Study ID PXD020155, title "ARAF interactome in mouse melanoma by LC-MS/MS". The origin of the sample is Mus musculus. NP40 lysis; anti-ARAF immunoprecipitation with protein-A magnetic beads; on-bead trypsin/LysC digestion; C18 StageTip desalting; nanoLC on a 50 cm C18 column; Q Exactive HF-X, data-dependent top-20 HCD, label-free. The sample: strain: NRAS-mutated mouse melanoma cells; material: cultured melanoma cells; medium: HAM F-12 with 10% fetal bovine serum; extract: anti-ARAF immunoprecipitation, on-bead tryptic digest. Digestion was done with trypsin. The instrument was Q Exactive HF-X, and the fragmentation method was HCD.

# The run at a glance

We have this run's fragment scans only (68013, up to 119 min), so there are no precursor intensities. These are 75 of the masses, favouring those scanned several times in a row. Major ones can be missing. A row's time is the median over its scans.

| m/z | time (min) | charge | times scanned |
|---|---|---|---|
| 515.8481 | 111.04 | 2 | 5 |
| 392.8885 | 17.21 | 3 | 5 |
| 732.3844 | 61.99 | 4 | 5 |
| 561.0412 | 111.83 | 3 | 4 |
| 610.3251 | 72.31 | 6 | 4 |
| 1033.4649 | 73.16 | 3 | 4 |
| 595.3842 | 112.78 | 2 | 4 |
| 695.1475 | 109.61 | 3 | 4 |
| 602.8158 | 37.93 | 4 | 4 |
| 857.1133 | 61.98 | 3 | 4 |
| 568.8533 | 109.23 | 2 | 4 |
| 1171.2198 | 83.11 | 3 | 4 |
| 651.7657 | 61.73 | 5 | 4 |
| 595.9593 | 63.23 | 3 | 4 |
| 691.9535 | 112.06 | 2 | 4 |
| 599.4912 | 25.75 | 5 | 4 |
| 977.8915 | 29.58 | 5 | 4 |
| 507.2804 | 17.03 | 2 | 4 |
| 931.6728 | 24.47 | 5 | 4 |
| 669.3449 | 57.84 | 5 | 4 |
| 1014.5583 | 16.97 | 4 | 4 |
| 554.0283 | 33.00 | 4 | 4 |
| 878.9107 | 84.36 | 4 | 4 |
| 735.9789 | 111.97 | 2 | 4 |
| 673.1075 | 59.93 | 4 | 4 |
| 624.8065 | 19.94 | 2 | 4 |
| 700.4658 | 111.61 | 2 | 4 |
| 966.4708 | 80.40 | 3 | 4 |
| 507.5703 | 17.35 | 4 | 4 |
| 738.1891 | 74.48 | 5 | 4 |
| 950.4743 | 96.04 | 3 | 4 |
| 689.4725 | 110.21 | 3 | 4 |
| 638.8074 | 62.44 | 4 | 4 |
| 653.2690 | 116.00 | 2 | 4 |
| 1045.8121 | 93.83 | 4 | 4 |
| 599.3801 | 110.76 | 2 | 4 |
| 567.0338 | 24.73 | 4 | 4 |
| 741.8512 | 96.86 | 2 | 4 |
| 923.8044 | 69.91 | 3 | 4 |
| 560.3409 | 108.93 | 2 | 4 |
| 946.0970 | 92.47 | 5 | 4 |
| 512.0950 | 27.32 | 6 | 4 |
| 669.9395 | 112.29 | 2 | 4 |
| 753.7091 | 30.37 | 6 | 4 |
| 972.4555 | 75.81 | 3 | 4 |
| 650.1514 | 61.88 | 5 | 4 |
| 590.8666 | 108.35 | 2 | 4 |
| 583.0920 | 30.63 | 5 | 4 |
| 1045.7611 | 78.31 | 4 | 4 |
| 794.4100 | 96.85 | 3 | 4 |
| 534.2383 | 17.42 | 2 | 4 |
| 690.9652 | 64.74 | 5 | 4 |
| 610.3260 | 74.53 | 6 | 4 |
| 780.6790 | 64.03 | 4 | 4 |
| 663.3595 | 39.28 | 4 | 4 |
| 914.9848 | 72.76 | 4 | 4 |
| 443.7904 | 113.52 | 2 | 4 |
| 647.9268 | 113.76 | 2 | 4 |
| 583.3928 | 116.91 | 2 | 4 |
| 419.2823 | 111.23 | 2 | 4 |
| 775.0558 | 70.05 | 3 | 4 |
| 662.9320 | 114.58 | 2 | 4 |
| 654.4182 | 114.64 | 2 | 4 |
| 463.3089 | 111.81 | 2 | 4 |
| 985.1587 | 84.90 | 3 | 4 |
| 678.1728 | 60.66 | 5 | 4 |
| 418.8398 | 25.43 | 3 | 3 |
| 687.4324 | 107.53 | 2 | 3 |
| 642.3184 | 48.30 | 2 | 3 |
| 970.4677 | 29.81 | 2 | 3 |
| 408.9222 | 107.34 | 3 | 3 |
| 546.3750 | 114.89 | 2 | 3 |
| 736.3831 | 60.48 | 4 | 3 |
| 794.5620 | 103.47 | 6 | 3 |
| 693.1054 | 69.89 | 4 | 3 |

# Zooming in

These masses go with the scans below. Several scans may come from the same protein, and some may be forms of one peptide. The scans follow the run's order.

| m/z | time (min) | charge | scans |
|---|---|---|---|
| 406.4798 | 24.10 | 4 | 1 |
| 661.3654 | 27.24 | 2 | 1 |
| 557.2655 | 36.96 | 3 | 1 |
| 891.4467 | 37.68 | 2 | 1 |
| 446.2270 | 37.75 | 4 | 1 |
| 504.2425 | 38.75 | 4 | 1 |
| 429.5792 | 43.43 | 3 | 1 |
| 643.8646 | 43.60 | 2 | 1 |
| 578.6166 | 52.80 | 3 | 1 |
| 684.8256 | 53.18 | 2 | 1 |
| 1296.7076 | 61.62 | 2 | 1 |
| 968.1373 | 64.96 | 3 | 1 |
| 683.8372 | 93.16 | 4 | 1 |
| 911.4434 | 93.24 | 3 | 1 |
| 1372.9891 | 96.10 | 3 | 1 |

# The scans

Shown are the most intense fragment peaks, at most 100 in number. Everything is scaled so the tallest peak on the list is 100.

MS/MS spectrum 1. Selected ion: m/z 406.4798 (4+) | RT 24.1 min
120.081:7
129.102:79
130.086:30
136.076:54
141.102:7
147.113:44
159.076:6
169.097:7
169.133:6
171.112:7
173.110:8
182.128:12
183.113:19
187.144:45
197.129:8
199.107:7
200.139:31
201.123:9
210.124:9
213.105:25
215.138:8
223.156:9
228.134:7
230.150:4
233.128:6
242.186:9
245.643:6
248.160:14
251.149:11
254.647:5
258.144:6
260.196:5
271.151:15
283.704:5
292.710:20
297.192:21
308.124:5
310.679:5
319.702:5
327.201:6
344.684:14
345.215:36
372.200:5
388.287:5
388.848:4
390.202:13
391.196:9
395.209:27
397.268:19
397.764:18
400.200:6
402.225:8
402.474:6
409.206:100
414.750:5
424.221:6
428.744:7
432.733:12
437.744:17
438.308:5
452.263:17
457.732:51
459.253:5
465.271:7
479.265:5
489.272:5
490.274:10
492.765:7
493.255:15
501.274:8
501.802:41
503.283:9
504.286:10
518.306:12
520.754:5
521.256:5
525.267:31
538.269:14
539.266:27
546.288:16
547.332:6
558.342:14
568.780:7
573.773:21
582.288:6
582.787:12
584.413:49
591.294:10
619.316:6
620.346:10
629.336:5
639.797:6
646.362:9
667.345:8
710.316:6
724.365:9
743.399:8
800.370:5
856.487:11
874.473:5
Annotated peaks: y1 +K at 147.11, y4 +SRQ at 518.31, y5 +Q at 646.36, y7 +DL at 874.47, y7^2 at 437.74, b2 +HL at 251.15, b4^2 +KE at 254.65, b7^2 +IQD at 432.73, b8^2 +L at 489.27, y1-18 at 129.10, y1-17 at 130.09, y2-17 at 258.14, y4-17 at 501.27, y5-17 at 629.34, y8-18^2 at 492.77, y8-17^2 at 493.26, b4-18 at 490.27, b4-18^2 at 245.64, b7-17^2 at 424.22, a2 at 223.16, precursor-17^4 at 402.23, precursor-17^4 13C at 402.47
Proposed sequence: HLKEIQDLQSRQK [0.99]
Protein: Serine/threonine-protein kinase WNK1 (Wnk1, P83741)
Looks chimeric with: RGGNRFEPYSNPTK/4 at m/z 406.46, with y2 at 248.16, b3 at 271.15, y3 at 345.22, y4 at 459.25, y5 at 546.29

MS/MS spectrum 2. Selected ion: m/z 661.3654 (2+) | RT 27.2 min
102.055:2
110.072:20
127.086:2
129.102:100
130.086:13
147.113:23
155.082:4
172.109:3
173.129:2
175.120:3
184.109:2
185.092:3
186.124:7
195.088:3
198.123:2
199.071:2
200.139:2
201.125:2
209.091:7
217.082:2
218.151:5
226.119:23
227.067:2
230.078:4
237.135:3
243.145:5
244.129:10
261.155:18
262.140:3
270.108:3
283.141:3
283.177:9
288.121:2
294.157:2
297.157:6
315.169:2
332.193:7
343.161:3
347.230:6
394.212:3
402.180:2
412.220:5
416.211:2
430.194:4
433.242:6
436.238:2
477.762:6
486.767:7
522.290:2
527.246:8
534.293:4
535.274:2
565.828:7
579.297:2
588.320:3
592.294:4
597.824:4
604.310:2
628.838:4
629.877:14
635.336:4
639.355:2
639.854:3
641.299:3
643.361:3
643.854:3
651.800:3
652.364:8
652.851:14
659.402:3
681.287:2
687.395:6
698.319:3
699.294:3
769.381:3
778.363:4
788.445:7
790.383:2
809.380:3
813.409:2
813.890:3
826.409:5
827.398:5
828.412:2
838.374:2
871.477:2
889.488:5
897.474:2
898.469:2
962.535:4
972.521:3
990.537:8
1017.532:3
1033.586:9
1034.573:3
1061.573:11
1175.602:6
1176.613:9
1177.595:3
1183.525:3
Annotated peaks: y1 +K at 147.11, y2 +N at 261.16, y3 +A at 332.19, y4 +T at 433.24, y5 +T at 534.29, y6 +T at 635.34, b5 at 588.32, b6 +V at 687.40, b7 +T at 788.45, b8 +T at 889.49, b9 +T at 990.54, b10 +A at 1061.57, y1-17 at 130.09, y2-18 at 243.15, y2-17 at 244.13, y3-17 at 315.17, y4-17 at 416.21, b8-18 at 871.48, b8-18^2 at 436.24, b9-18 at 972.52, b9-18^2 at 486.77, b10-18^2 at 522.29, a2 at 129.10, a6 at 659.40, a9 at 962.54, precursor-18^2 at 652.36, precursor-17^2 at 652.85, int VT-28 at 173.13, int VT at 201.13
Proposed sequence: VGRFQVTTTANK [0.99]
Protein: Serine/threonine-protein kinase WNK1 (Wnk1, P83741)

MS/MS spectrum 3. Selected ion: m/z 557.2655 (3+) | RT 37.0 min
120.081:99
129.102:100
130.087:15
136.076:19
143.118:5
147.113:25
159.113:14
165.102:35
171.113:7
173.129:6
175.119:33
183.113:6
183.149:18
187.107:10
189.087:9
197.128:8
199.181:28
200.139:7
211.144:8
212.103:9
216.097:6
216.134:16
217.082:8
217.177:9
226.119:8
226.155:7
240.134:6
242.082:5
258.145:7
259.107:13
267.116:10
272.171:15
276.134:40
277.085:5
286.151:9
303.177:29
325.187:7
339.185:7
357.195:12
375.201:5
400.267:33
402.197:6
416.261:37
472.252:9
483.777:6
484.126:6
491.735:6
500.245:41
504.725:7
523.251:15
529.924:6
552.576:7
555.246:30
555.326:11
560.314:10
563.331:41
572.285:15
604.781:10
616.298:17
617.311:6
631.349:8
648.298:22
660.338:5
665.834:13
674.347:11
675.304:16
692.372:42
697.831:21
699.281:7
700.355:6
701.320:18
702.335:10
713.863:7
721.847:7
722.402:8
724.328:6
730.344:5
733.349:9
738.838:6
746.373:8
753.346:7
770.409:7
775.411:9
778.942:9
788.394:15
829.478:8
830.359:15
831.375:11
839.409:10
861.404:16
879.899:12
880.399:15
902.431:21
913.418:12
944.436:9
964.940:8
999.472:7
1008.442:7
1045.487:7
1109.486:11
Annotated peaks: y1 +R at 175.12, y4 +QKE at 560.31, y5 +A at 631.35, y6 +D at 746.37, y7 +D at 861.40, y8 +M[Oxidation] at 1008.44, y8^2 at 504.73, y9 +T at 1109.49, y9^2 at 555.25, y10^2 +V at 604.78, y11^2 +S at 648.30, y12^2 +V at 697.83, b2 +FQ at 276.13, b3 +V at 375.20, y2-18 at 286.15, y8-64 at 944.44, y9-64 at 1045.49, y9-64^2 at 523.25, y11-64^2 at 616.30, y12-64^2 at 665.83, y13-17^2 at 753.35, b2-17 at 259.11, b3-18 at 357.20, b12-17^2 at 675.30, immonium F at 120.08
Proposed sequence: FQVSVTM[Oxidation]DDAQKER [0.99]
Protein: Serine/threonine-protein kinase WNK1 (Wnk1, P83741)

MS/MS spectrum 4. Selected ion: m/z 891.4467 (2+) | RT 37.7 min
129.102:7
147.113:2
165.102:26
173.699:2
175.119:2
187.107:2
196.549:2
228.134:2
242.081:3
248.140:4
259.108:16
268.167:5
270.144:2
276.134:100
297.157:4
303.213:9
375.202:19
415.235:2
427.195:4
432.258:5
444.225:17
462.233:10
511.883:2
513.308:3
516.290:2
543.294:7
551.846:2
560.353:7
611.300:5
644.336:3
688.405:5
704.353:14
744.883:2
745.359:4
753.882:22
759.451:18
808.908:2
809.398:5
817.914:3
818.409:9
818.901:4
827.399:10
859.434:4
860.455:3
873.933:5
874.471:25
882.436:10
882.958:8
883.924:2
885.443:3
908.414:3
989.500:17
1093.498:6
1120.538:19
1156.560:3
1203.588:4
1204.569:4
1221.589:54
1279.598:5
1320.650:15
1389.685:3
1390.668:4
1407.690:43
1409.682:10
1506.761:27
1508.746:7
Compared with scan 3, this peptide measures about 112.10 Da heavier. The peaks in common include that scan's b2 and b3. Moved by the same mass, divided by the ion's charge: scan 3's y8 to 1120.54 (y9 here), y9 to 1221.59 (y10 here), y9^2 to 611.30 (y10^2 here), y11^2 to 704.35 (y12^2 here), y12^2 to 753.88 (y13^2 here).
Annotated peaks: y1 +K at 147.11, y2 +R at 303.21, y3 +E at 432.26, y4 +K at 560.35, y5 +Q at 688.41, y6 +A at 759.45, y7 +D at 874.47, y8 +D at 989.50, y9 +M at 1120.54, y10 +T at 1221.59, y10^2 at 611.30, y11 +V at 1320.65, y12 +S at 1407.69, y12^2 at 704.35, y13 +V at 1506.76, y13^2 at 753.88, y14^2 +Q at 817.91, b2 +FQ at 276.13, b3 +V at 375.20, b4 +S at 462.23, b8 at 908.41, y1-18 at 129.10, y3-17 at 415.24, y10-18 at 1203.59, y10-17 at 1204.57, y12-18 at 1389.69, y12-17 at 1390.67, y13-18^2 at 744.88, y13-17^2 at 745.36, y14-18^2 at 808.91, b2-17 at 259.11, b4-18 at 444.23, b5-18 at 543.29, b6-18 at 644.34, b14-18^2 at 809.40, a2 at 248.14, precursor-18^2 at 882.44, int VS at 187.11, int QV at 228.13
Proposed sequence: FQVSVTMDDAQKERK [0.99]
Protein: Serine/threonine-protein kinase WNK1 (Wnk1, P83741)

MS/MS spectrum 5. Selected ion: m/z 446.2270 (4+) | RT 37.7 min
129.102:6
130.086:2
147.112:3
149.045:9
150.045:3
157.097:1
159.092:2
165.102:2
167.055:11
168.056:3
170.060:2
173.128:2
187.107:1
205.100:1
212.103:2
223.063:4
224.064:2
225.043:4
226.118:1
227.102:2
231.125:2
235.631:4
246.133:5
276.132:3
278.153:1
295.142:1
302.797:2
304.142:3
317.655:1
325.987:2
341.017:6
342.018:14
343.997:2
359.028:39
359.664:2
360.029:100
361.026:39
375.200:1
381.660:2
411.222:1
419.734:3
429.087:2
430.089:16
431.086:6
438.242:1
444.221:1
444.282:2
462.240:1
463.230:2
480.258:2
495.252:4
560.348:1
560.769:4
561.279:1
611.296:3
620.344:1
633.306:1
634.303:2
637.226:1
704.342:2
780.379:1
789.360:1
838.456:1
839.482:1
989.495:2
Same neutral mass as scan 4, in a different charge state and at about the same time. Shared peaks include scan 4's b2, b3, b4, y1, y4, y8, y10^2 and y12^2.
Annotated peaks: y1 +K at 147.11, y4 +KER at 560.35, y8 at 989.50, y8^2 at 495.25, y9^2 +M at 560.77, y10^2 +T at 611.30, y12^2 +SV at 704.34, b2 +FQ at 276.13, b3 +V at 375.20, b4 +S at 462.24, y1-18 at 129.10, y1-17 at 130.09, b4-18 at 444.22
Proposed sequence: FQVSVTMDDAQKERK [0.90]
Protein: Serine/threonine-protein kinase WNK1 (Wnk1, P83741)

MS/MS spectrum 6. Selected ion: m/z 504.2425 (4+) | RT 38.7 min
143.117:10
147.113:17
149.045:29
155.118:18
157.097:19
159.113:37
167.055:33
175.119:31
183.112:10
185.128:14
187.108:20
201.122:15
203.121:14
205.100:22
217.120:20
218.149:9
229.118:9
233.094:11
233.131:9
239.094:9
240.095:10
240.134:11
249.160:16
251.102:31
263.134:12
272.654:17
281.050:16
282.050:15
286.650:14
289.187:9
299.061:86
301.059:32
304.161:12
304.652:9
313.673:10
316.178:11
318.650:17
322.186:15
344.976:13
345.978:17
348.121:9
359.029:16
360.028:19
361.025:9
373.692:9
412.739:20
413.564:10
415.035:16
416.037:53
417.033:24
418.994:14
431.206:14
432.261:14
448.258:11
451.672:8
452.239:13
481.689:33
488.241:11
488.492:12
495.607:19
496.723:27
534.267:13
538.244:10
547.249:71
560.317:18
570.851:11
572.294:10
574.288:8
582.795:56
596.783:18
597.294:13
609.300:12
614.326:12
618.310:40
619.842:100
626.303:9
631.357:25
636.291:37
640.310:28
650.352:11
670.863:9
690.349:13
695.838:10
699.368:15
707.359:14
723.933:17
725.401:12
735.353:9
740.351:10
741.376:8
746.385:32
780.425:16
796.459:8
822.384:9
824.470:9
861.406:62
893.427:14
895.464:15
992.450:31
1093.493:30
Against scan 3, the neutral mass is about 344.17 Da heavier. Recurring here: scan 3's y1, y4, y5, y6 and y7.
Annotated peaks: y1 +R at 175.12, y2 +E at 304.16, y3 +K at 432.26, y4 +Q at 560.32, y5 +A at 631.36, y5^2 at 316.18, y6 +D at 746.39, y6^2 at 373.69, y7 +D at 861.41, y7^2 at 431.21, y8 +M at 992.45, y8^2 at 496.72, y9 +T at 1093.49, y9^2 at 547.25, y10^2 +V at 596.78, y11^2 +S at 640.31, b5 at 636.29, b5^2 at 318.65, b6 +V at 735.35, b7 +S at 822.38, y5-17 at 614.33, y9-18^2 at 538.24, b5-64 at 572.29, precursor-64^4 at 488.24, int TMD at 348.12, precursor-64^4 13C at 488.49
Proposed sequence: M[Oxidation]GRFQVSVTMDDAQKER [0.99]
Protein: Serine/threonine-protein kinase WNK1 (Wnk1, P83741)

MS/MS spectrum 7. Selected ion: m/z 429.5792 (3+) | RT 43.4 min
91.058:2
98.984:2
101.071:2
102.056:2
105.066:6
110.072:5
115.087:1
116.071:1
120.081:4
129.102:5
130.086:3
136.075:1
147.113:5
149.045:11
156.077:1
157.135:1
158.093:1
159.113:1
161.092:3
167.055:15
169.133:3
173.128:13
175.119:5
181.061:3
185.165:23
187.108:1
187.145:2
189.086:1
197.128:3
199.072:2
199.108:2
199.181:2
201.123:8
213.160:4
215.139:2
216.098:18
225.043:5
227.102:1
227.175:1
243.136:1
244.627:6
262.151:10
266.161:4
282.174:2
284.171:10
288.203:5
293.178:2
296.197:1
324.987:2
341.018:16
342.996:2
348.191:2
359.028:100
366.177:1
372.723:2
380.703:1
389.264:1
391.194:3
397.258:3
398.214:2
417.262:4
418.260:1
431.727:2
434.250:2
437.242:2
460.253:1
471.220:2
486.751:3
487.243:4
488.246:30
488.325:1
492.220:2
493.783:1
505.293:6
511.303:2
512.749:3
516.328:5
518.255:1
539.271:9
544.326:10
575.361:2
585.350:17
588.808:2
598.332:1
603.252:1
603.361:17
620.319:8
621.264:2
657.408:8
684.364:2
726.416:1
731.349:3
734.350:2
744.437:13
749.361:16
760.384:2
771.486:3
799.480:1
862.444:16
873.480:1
Annotated peaks: y1 +R at 175.12, y2 +S at 262.15, y3 +E at 391.19, y4 +P at 488.25, y4^2 at 244.63, y6 +PV at 684.36, b3 +RFI at 417.26, b4 +V at 516.33, b5 +S at 603.36, b7 +PV at 799.48, y1-17 at 158.09, y4-17 at 471.22, b5-18 at 585.35, b5-18^2 at 293.18, a3 at 389.26, a7 at 771.49, immonium E at 102.06, immonium F at 120.08
Proposed sequence: RFIVSPVPESR [0.99]
Protein: Serine/threonine-protein kinase WNK1 (Wnk1, P83741)
Looks chimeric with: LVSQIEDAMRK/3 at m/z 430.57, with y1 at 147.11, b2 at 213.16, y4 at 505.29, y5 at 620.32, y6 at 749.36, y7 at 862.44

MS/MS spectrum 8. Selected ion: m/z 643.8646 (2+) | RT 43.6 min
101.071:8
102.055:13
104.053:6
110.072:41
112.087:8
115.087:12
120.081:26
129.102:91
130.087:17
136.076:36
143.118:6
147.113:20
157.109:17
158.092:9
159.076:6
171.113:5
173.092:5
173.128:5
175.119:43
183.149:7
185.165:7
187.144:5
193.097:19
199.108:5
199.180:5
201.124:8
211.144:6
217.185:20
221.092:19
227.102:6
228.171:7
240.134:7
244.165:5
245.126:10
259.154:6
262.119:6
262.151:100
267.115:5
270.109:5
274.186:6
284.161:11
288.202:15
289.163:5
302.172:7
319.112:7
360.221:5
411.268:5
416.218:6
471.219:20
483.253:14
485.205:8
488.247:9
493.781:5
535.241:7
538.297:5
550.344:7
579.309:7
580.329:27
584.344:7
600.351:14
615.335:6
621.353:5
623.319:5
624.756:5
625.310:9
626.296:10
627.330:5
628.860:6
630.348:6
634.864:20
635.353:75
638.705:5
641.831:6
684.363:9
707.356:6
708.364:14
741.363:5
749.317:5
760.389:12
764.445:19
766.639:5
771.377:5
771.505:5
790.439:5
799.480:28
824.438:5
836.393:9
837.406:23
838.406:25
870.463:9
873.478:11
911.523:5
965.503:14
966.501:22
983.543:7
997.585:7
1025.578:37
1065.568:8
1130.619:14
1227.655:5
The same neutral mass as scan 7, at another charge and at about the same time. Shared peaks include scan 7's b7, y1, y2, y4 and y6.
Annotated peaks: y1 +R at 175.12, y2 +S at 262.15, y4 +PE at 488.25, y6 +PV at 684.36, y8 +VS at 870.46, y9 +I at 983.54, y10 +F at 1130.62, b7 at 799.48, b9 +PE at 1025.58, y1-18 at 157.11, y1-17 at 158.09, y2-17 at 245.13, y4-17 at 471.22, a9 at 997.59, precursor-18^2 at 634.86, precursor-17^2 at 635.35, int VSP at 284.16, immonium E at 102.06, immonium R-17 at 112.09, immonium F at 120.08
Proposed sequence: RFIVSPVPESR [0.99]
Protein: Serine/threonine-protein kinase WNK1 (Wnk1, P83741)

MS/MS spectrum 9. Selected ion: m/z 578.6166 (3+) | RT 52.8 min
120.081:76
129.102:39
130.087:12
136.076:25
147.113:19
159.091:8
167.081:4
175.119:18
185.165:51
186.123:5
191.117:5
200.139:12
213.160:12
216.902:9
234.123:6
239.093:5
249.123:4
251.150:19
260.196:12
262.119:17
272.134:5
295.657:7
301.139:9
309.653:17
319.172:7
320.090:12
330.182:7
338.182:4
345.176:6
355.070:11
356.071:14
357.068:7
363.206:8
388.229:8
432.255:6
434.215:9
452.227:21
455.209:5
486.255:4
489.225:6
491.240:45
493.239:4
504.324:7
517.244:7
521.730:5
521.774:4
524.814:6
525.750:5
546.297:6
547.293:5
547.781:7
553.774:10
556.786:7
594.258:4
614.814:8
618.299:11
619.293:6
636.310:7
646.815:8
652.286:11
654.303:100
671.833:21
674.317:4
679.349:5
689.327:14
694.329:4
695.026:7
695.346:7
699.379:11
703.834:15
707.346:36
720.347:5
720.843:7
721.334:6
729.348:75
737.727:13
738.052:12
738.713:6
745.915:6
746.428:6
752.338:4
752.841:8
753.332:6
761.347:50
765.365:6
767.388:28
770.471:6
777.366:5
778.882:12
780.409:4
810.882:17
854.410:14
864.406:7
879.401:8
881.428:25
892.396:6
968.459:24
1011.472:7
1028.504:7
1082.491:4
Annotated peaks: y1 +R at 175.12, y3 +SG at 319.17, y4 +L at 432.26, y5 +N at 546.30, y8 +DAM[Oxidation] at 879.40, y10^2 +AR at 553.77, y11^2 +W at 646.82, y12^2 +N at 703.83, y13^2 +D at 761.35, y14^2 +V at 810.88, b2 +LV at 213.16, y10-64^2 at 521.77, y11-64^2 at 614.81, y12-64^2 at 671.83, y13-64^2 at 729.35, y13-18^2 at 752.34, y13-17^2 at 752.84, y14-64^2 at 778.88, a2 at 185.17, immonium W at 159.09
Proposed sequence: LVDNWARDAM[Oxidation]NLSGR [0.99]
Protein: Serine/threonine-protein kinase WNK1 (Wnk1, P83741)

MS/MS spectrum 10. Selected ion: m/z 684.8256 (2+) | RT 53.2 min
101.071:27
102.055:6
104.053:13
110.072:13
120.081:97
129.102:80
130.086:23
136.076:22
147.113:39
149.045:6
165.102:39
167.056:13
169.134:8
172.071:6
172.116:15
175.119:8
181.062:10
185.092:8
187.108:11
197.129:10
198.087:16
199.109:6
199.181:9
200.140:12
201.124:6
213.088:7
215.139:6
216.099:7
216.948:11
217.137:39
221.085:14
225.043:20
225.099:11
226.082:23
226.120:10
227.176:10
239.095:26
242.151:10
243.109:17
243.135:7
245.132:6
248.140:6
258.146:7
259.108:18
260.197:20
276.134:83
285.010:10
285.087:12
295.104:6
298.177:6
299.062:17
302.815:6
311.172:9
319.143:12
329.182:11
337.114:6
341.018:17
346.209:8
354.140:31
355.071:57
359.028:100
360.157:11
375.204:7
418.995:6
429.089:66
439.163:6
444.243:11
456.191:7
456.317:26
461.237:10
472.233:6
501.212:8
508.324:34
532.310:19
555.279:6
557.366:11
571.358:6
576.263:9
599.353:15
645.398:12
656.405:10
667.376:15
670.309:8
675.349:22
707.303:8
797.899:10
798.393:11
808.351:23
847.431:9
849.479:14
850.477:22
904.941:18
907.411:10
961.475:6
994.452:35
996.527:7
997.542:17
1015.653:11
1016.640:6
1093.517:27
Against scan 4, the neutral mass is about 413.24 Da lighter. The peaks in common include scan 4's b2, b3 and y1. Moved by the same mass: that scan's y6 to 346.21 (y3 here), y7 to 461.24 (y4 here), y8 to 576.26 (y5 here), y9 to 707.30 (y6 here), y10 to 808.35 (y7 here).
Annotated peaks: y1 +K at 147.11, y3 +AQ at 346.21, y4 +D at 461.24, y5 +D at 576.26, y6 +M at 707.30, y7 +T at 808.35, y9 +SV at 994.45, y10 +V at 1093.52, b2 +FQ at 276.13, b3 +V at 375.20, y1-18 at 129.10, y1-17 at 130.09, y2-17 at 258.15, y3-17 at 329.18, b2-17 at 259.11, a2 at 248.14, immonium Q at 101.07, immonium M at 104.05, immonium F at 120.08
Proposed sequence: FQVSVTMDDAQK [0.99]
Protein: Serine/threonine-protein kinase WNK1 (Wnk1, P83741)

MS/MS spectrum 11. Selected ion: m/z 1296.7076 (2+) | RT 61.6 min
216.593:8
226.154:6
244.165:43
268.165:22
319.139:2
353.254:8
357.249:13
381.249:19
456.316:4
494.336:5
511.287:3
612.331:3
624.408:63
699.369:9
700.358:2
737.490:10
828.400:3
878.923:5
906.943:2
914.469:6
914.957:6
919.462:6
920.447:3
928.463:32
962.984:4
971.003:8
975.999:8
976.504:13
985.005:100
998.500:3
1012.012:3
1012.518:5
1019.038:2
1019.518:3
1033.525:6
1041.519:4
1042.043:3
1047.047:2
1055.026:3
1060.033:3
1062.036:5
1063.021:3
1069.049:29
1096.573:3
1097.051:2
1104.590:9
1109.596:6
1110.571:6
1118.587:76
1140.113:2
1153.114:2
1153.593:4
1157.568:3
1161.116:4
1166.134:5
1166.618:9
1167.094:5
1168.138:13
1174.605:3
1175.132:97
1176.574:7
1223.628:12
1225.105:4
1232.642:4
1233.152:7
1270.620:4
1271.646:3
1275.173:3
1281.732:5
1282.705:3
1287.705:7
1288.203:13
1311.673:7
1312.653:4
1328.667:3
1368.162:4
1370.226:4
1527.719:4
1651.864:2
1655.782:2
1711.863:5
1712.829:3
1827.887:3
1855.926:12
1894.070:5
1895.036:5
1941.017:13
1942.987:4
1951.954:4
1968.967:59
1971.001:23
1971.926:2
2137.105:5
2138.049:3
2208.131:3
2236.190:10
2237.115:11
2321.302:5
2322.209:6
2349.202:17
Annotated peaks: y2 +PK at 244.17, y3 +I at 357.25, y4 +V at 456.32, y6 +PA at 624.41, y7 +I at 737.49, y12 at 1281.73, y17 at 1894.07, y22^2 at 1168.14, y23^2 +E at 1232.64, b5 at 511.29, b6 +T at 612.33, b7 +S at 699.37, b12 at 1311.67, b14 +SE at 1527.72, b15 +Q at 1655.78, b15^2 at 828.40, b16^2 +T at 878.92, b17 +V at 1855.93, b17^2 at 928.46, b18 +I at 1968.97, b18^2 at 985.01, b19^2 +P at 1033.53, b20 +A at 2137.11, b20^2 at 1069.05, b21 +V at 2236.19, b21^2 at 1118.59, b22 +I at 2349.20, b22^2 at 1175.13, b23^2 +P at 1223.63, y2-18 at 226.15, b17-18^2 at 919.46, b18-17 at 1951.95, b18-18^2 at 976.00, b18-17^2 at 976.50, b20-18^2 at 1060.03, b21-18^2 at 1109.60, b22-18^2 at 1166.13, b22-17^2 at 1166.62, a18 at 1941.02, precursor-18^2 at 1287.71, precursor-17^2 at 1288.20, int PAV at 268.17, int VIPA at 381.25, y23^2 13C at 1233.15
Proposed sequence: KEGPVTSPPFRDSEQTVIPAVIPK [0.99]
Protein: Serine/threonine-protein kinase WNK1 (Wnk1, P83741)

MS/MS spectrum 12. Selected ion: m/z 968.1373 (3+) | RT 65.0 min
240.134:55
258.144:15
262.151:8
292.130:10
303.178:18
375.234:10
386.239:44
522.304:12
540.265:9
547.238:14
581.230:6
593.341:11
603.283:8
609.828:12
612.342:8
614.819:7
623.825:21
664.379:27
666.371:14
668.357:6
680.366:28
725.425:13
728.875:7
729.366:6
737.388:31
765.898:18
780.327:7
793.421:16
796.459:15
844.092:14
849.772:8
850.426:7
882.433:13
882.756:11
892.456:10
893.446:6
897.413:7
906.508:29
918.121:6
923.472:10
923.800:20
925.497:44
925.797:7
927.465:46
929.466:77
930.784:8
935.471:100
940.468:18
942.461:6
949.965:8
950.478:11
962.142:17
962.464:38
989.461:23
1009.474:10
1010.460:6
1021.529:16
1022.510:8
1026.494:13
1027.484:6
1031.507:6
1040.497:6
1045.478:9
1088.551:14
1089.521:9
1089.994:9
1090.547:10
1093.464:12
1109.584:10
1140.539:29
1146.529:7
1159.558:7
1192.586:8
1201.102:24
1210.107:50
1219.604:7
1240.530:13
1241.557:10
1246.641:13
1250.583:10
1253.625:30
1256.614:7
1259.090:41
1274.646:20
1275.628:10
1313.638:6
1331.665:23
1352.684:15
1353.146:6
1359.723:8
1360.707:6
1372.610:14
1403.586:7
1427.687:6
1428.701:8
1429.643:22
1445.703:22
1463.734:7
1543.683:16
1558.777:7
Annotated peaks: y2 +SR at 262.15, y3 +L at 375.23, y4 +F at 522.30, y5 +A at 593.34, y6 +A at 664.38, y7 +E at 793.42, y8 +L at 906.51, y9 +D at 1021.53, y12 +PSS[Phospho] at 1372.61, y13 +G at 1429.64, y14 +N at 1543.68, y16^2 +HL at 897.41, y18^2 +PS at 989.46, y23^2 at 1259.09, b2 +KE at 258.14, b3 +K at 386.24, b5 +PE at 612.34, b6 +L at 725.43, b7 +A at 796.46, b8 +E at 925.50, b10 +PS at 1109.58, b11 +H at 1246.64, b11^2 at 623.83, b12 +L at 1359.72, b12^2 at 680.37, b13^2 +N at 737.39, b14^2 +G at 765.90, y10-98 at 1090.55, y12-98 at 1274.65, y13-98 at 1331.67, y14-98 at 1445.70, y15-98 at 1558.78, y18-98^2 at 940.47, y19-17^2 at 1045.48, y20-98^2 at 1040.50, y23-98^2 at 1210.11, y23-17^2 at 1250.58, b2-18 at 240.13, b11-18^2 at 614.82, b13-17^2 at 728.88, b17-98^2 at 892.46, b18-98^2 at 949.97, b21-18^2 at 1146.53, precursor-98^3 at 935.47, precursor-18^3 at 962.14, precursor-17^3 at 962.46, int PELAE at 540.27
Proposed sequence: KEKPELAEPSHLNGPSS[Phospho]DLEAAFLSR [0.90] / KEKPELAEPSHLNGPS[Phospho]SDLEAAFLSR [0.10]
The doubt is over which residue is modified.
Protein: Serine/threonine-protein kinase WNK1 (Wnk1, P83741)

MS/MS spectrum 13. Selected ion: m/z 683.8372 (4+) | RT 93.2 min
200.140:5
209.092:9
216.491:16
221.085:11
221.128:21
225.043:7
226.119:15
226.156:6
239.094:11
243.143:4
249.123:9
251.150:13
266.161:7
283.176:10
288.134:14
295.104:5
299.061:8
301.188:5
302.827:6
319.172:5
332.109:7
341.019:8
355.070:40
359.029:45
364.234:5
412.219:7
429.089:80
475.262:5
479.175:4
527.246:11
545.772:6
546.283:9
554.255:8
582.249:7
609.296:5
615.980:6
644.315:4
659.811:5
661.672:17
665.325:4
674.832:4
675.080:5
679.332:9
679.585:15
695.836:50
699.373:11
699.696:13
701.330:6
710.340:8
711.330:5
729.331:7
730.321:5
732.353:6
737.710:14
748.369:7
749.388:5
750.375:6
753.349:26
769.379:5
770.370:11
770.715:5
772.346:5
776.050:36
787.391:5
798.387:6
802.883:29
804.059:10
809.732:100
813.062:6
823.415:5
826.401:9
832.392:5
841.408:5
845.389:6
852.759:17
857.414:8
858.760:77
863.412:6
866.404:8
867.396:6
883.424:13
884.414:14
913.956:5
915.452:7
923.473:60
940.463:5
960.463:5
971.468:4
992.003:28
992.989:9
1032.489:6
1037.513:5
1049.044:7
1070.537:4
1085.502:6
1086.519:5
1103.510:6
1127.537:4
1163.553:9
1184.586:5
Annotated peaks: y3 +SGR at 319.17, y8 at 863.41, y10^2 +AR at 545.77, y12^2 +NW at 695.84, y13^2 +D at 753.35, y14^2 +V at 802.88, y16^2 +KL at 923.47, y16^3 at 615.98, y17^2 +H at 992.00, y17^3 at 661.67, y19^3 +DL at 737.71, y20^3 +D at 776.05, y21^3 +T at 809.73, y22^3 +F at 858.76, y22^4 at 644.32, b15^2 at 857.41, b17^2 +RD at 992.99, y8-18 at 845.39, b3-18 at 288.13, b19-17^2 at 1085.50, precursor-18^4 at 679.33, precursor-17^4 at 679.59, int TF-28 at 221.13, int TF at 249.12, int LH at 251.15, int HK at 266.16, int TDD at 332.11, int FTDD at 479.18
Proposed sequence: GTFTDDLHKLVDNWARDAMNLSGR [0.99]
Protein: Serine/threonine-protein kinase WNK1 (Wnk1, P83741)

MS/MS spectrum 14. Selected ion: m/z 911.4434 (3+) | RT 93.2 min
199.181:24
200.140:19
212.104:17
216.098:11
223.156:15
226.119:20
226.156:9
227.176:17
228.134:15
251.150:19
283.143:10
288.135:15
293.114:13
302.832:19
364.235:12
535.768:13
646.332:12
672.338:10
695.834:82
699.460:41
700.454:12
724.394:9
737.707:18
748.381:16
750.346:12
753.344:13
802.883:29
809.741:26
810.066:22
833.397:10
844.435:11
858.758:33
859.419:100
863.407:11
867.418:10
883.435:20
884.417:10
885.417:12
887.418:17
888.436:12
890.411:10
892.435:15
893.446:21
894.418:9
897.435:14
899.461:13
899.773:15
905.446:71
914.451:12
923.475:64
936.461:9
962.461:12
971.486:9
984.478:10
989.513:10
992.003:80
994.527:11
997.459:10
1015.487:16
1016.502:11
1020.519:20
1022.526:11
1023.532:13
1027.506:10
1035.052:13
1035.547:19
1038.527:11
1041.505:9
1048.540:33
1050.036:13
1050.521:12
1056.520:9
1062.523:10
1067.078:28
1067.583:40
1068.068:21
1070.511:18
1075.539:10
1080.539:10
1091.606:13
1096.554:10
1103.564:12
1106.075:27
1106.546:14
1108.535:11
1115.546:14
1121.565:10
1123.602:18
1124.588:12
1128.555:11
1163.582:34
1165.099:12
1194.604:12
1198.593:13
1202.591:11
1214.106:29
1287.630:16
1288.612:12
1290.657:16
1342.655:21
Same neutral mass as scan 13, in a different charge state and at about the same time. Shared peaks include scan 13's y8, y12^2, y13^2, y14^2, y16^2, y17^2 and y22^3.
Annotated peaks: y7 at 748.38, y8 +D at 863.41, y12^2 at 695.83, y13^2 +D at 753.34, y14^2 +V at 802.88, y15^2 +L at 859.42, y16^2 +K at 923.48, y17^2 +H at 992.00, y18^2 +L at 1048.54, y19^2 +D at 1106.08, y20^2 +D at 1163.58, y21^2 +T at 1214.11, y22^2 +F at 1287.63, y22^3 at 858.76, y23^3 +T at 892.44, b9 at 1015.49, b10 +L at 1128.56, b12 +VD at 1342.66, y16-18^2 at 914.45, b3-18 at 288.14, b9-18 at 997.46, b17-17^2 at 984.48, b21-18^2 at 1198.59, precursor-18^3 at 905.45
Proposed sequence: GTFTDDLHKLVDNWARDAMNLSGR [0.99]
Protein: Serine/threonine-protein kinase WNK1 (Wnk1, P83741)

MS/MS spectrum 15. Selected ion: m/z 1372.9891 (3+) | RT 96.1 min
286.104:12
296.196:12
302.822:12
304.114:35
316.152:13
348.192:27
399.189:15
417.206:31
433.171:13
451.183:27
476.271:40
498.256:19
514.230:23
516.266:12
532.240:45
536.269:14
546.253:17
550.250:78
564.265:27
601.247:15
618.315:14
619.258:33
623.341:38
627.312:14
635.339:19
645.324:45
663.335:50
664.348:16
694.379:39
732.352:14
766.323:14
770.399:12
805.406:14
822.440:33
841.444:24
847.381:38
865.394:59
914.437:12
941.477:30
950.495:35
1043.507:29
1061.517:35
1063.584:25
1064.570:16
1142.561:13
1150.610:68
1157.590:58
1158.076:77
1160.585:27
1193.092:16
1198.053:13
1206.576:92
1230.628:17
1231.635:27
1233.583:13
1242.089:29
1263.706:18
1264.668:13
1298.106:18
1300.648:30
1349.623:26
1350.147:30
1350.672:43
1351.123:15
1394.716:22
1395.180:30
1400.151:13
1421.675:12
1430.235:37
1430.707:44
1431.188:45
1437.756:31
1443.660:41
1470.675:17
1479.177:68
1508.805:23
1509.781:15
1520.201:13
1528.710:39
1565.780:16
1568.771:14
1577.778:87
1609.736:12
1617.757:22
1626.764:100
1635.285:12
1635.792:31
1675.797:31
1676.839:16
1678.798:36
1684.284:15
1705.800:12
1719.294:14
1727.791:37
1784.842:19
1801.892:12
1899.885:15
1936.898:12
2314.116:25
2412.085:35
Annotated peaks: y4 at 476.27, y5 +F at 623.34, y6 +A at 694.38, y7 +Q at 822.44, y8 +Q at 950.50, y9 +L at 1063.58, y10 +S at 1150.61, y11 +L at 1263.71, y13 +SS at 1437.76, y14 +A at 1508.81, y15 +S[Phospho] at 1675.80, y17 +SH at 1899.89, y22 at 2412.09, y22^2 at 1206.58, y23^2 +A at 1242.09, y25^2 +SQ at 1349.62, y26^2 +T at 1400.15, y27^2 +S at 1443.66, y28^2 +A at 1479.18, y29^2 +V at 1528.71, y31^2 +PV at 1626.76, y32^2 +D at 1684.28, y33^2 +S at 1727.79, b3 +VFT at 348.19, b5 +SD at 550.25, b6 +I at 663.34, b8 +SD at 865.39, b10 +PV at 1061.52, b11 +V at 1160.59, b12 +A at 1231.64, b17 at 1705.80, y7-17 at 805.41, y17-98 at 1801.89, y22-98 at 2314.12, y22-98^2 at 1157.59, y22-17^2 at 1198.05, y23-98^2 at 1193.09, y23-17^2 at 1233.58, y28-17^2 at 1470.68, y29-17^2 at 1520.20, y31-98^2 at 1577.78, y32-98^2 at 1635.29, y33-98^2 at 1678.80, y33-17^2 at 1719.29, b4-18 at 417.21, b5-18 at 532.24, b6-18 at 645.32, b7-18 at 732.35, b8-18 at 847.38, b10-18 at 1043.51, b11-18 at 1142.56, b13-18 at 1300.65, b16-17 at 1617.76, b18-18 at 1784.84, a6 at 635.34, int TSD-18 at 286.10, int PVV at 296.20, int TSD at 304.11, int SDI at 316.15, int SDPV at 399.19, int FTSD at 451.18, y32-98^2 13C at 1635.79
Proposed sequence: VFTSDISDPVVASTSQAPGMNLSHS[Phospho]ASSLSLQQAFSELK [0.75] / VFTSDISDPVVASTSQAPGMNLS[Phospho]HSASSLSLQQAFSELK [0.15]
The doubt is over which residue is modified.
Protein: Serine/threonine-protein kinase WNK1 (Wnk1, P83741)

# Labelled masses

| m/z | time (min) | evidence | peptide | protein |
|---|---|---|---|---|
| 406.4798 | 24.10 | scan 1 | HLKEIQDLQSRQK | Wnk1 |
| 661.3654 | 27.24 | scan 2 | VGRFQVTTTANK | Wnk1 |
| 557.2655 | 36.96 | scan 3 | FQVSVTM[Oxidation]DDAQKER | Wnk1 |
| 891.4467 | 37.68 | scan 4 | FQVSVTMDDAQKERK | Wnk1 |
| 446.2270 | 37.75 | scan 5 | FQVSVTMDDAQKERK | Wnk1 |
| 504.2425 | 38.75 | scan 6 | M[Oxidation]GRFQVSVTMDDAQKER | Wnk1 |
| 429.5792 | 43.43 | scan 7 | RFIVSPVPESR | Wnk1 |
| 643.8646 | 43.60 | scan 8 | RFIVSPVPESR | Wnk1 |
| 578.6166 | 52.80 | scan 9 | LVDNWARDAM[Oxidation]NLSGR | Wnk1 |
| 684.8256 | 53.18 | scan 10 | FQVSVTMDDAQK | Wnk1 |
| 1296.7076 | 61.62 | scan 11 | KEGPVTSPPFRDSEQTVIPAVIPK | Wnk1 |
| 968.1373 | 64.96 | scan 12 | KEKPELAEPSHLNGPSS[Phospho]DLEAAFLSR (site uncertain) | Wnk1 |
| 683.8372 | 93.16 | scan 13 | GTFTDDLHKLVDNWARDAMNLSGR | Wnk1 |
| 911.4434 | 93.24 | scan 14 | GTFTDDLHKLVDNWARDAMNLSGR | Wnk1 |
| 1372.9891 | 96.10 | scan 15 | VFTSDISDPVVASTSQAPGMNLSHS[Phospho]ASSLSLQQAFSELK (site uncertain) | Wnk1 |

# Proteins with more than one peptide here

- Scans 1, 2, 3, 4, 5, 6, 7, 8, 9, 10, 11, 12, 13, 14 and 15: 12 peptides of Serine/threonine-protein kinase WNK1 (Wnk1, P83741). These scans cover residues 1252-1262, 1268-1306, 1852-1869, 1938-1949, 1967-2016, 2078-2090 and 2239-2262 of its 2377 residues.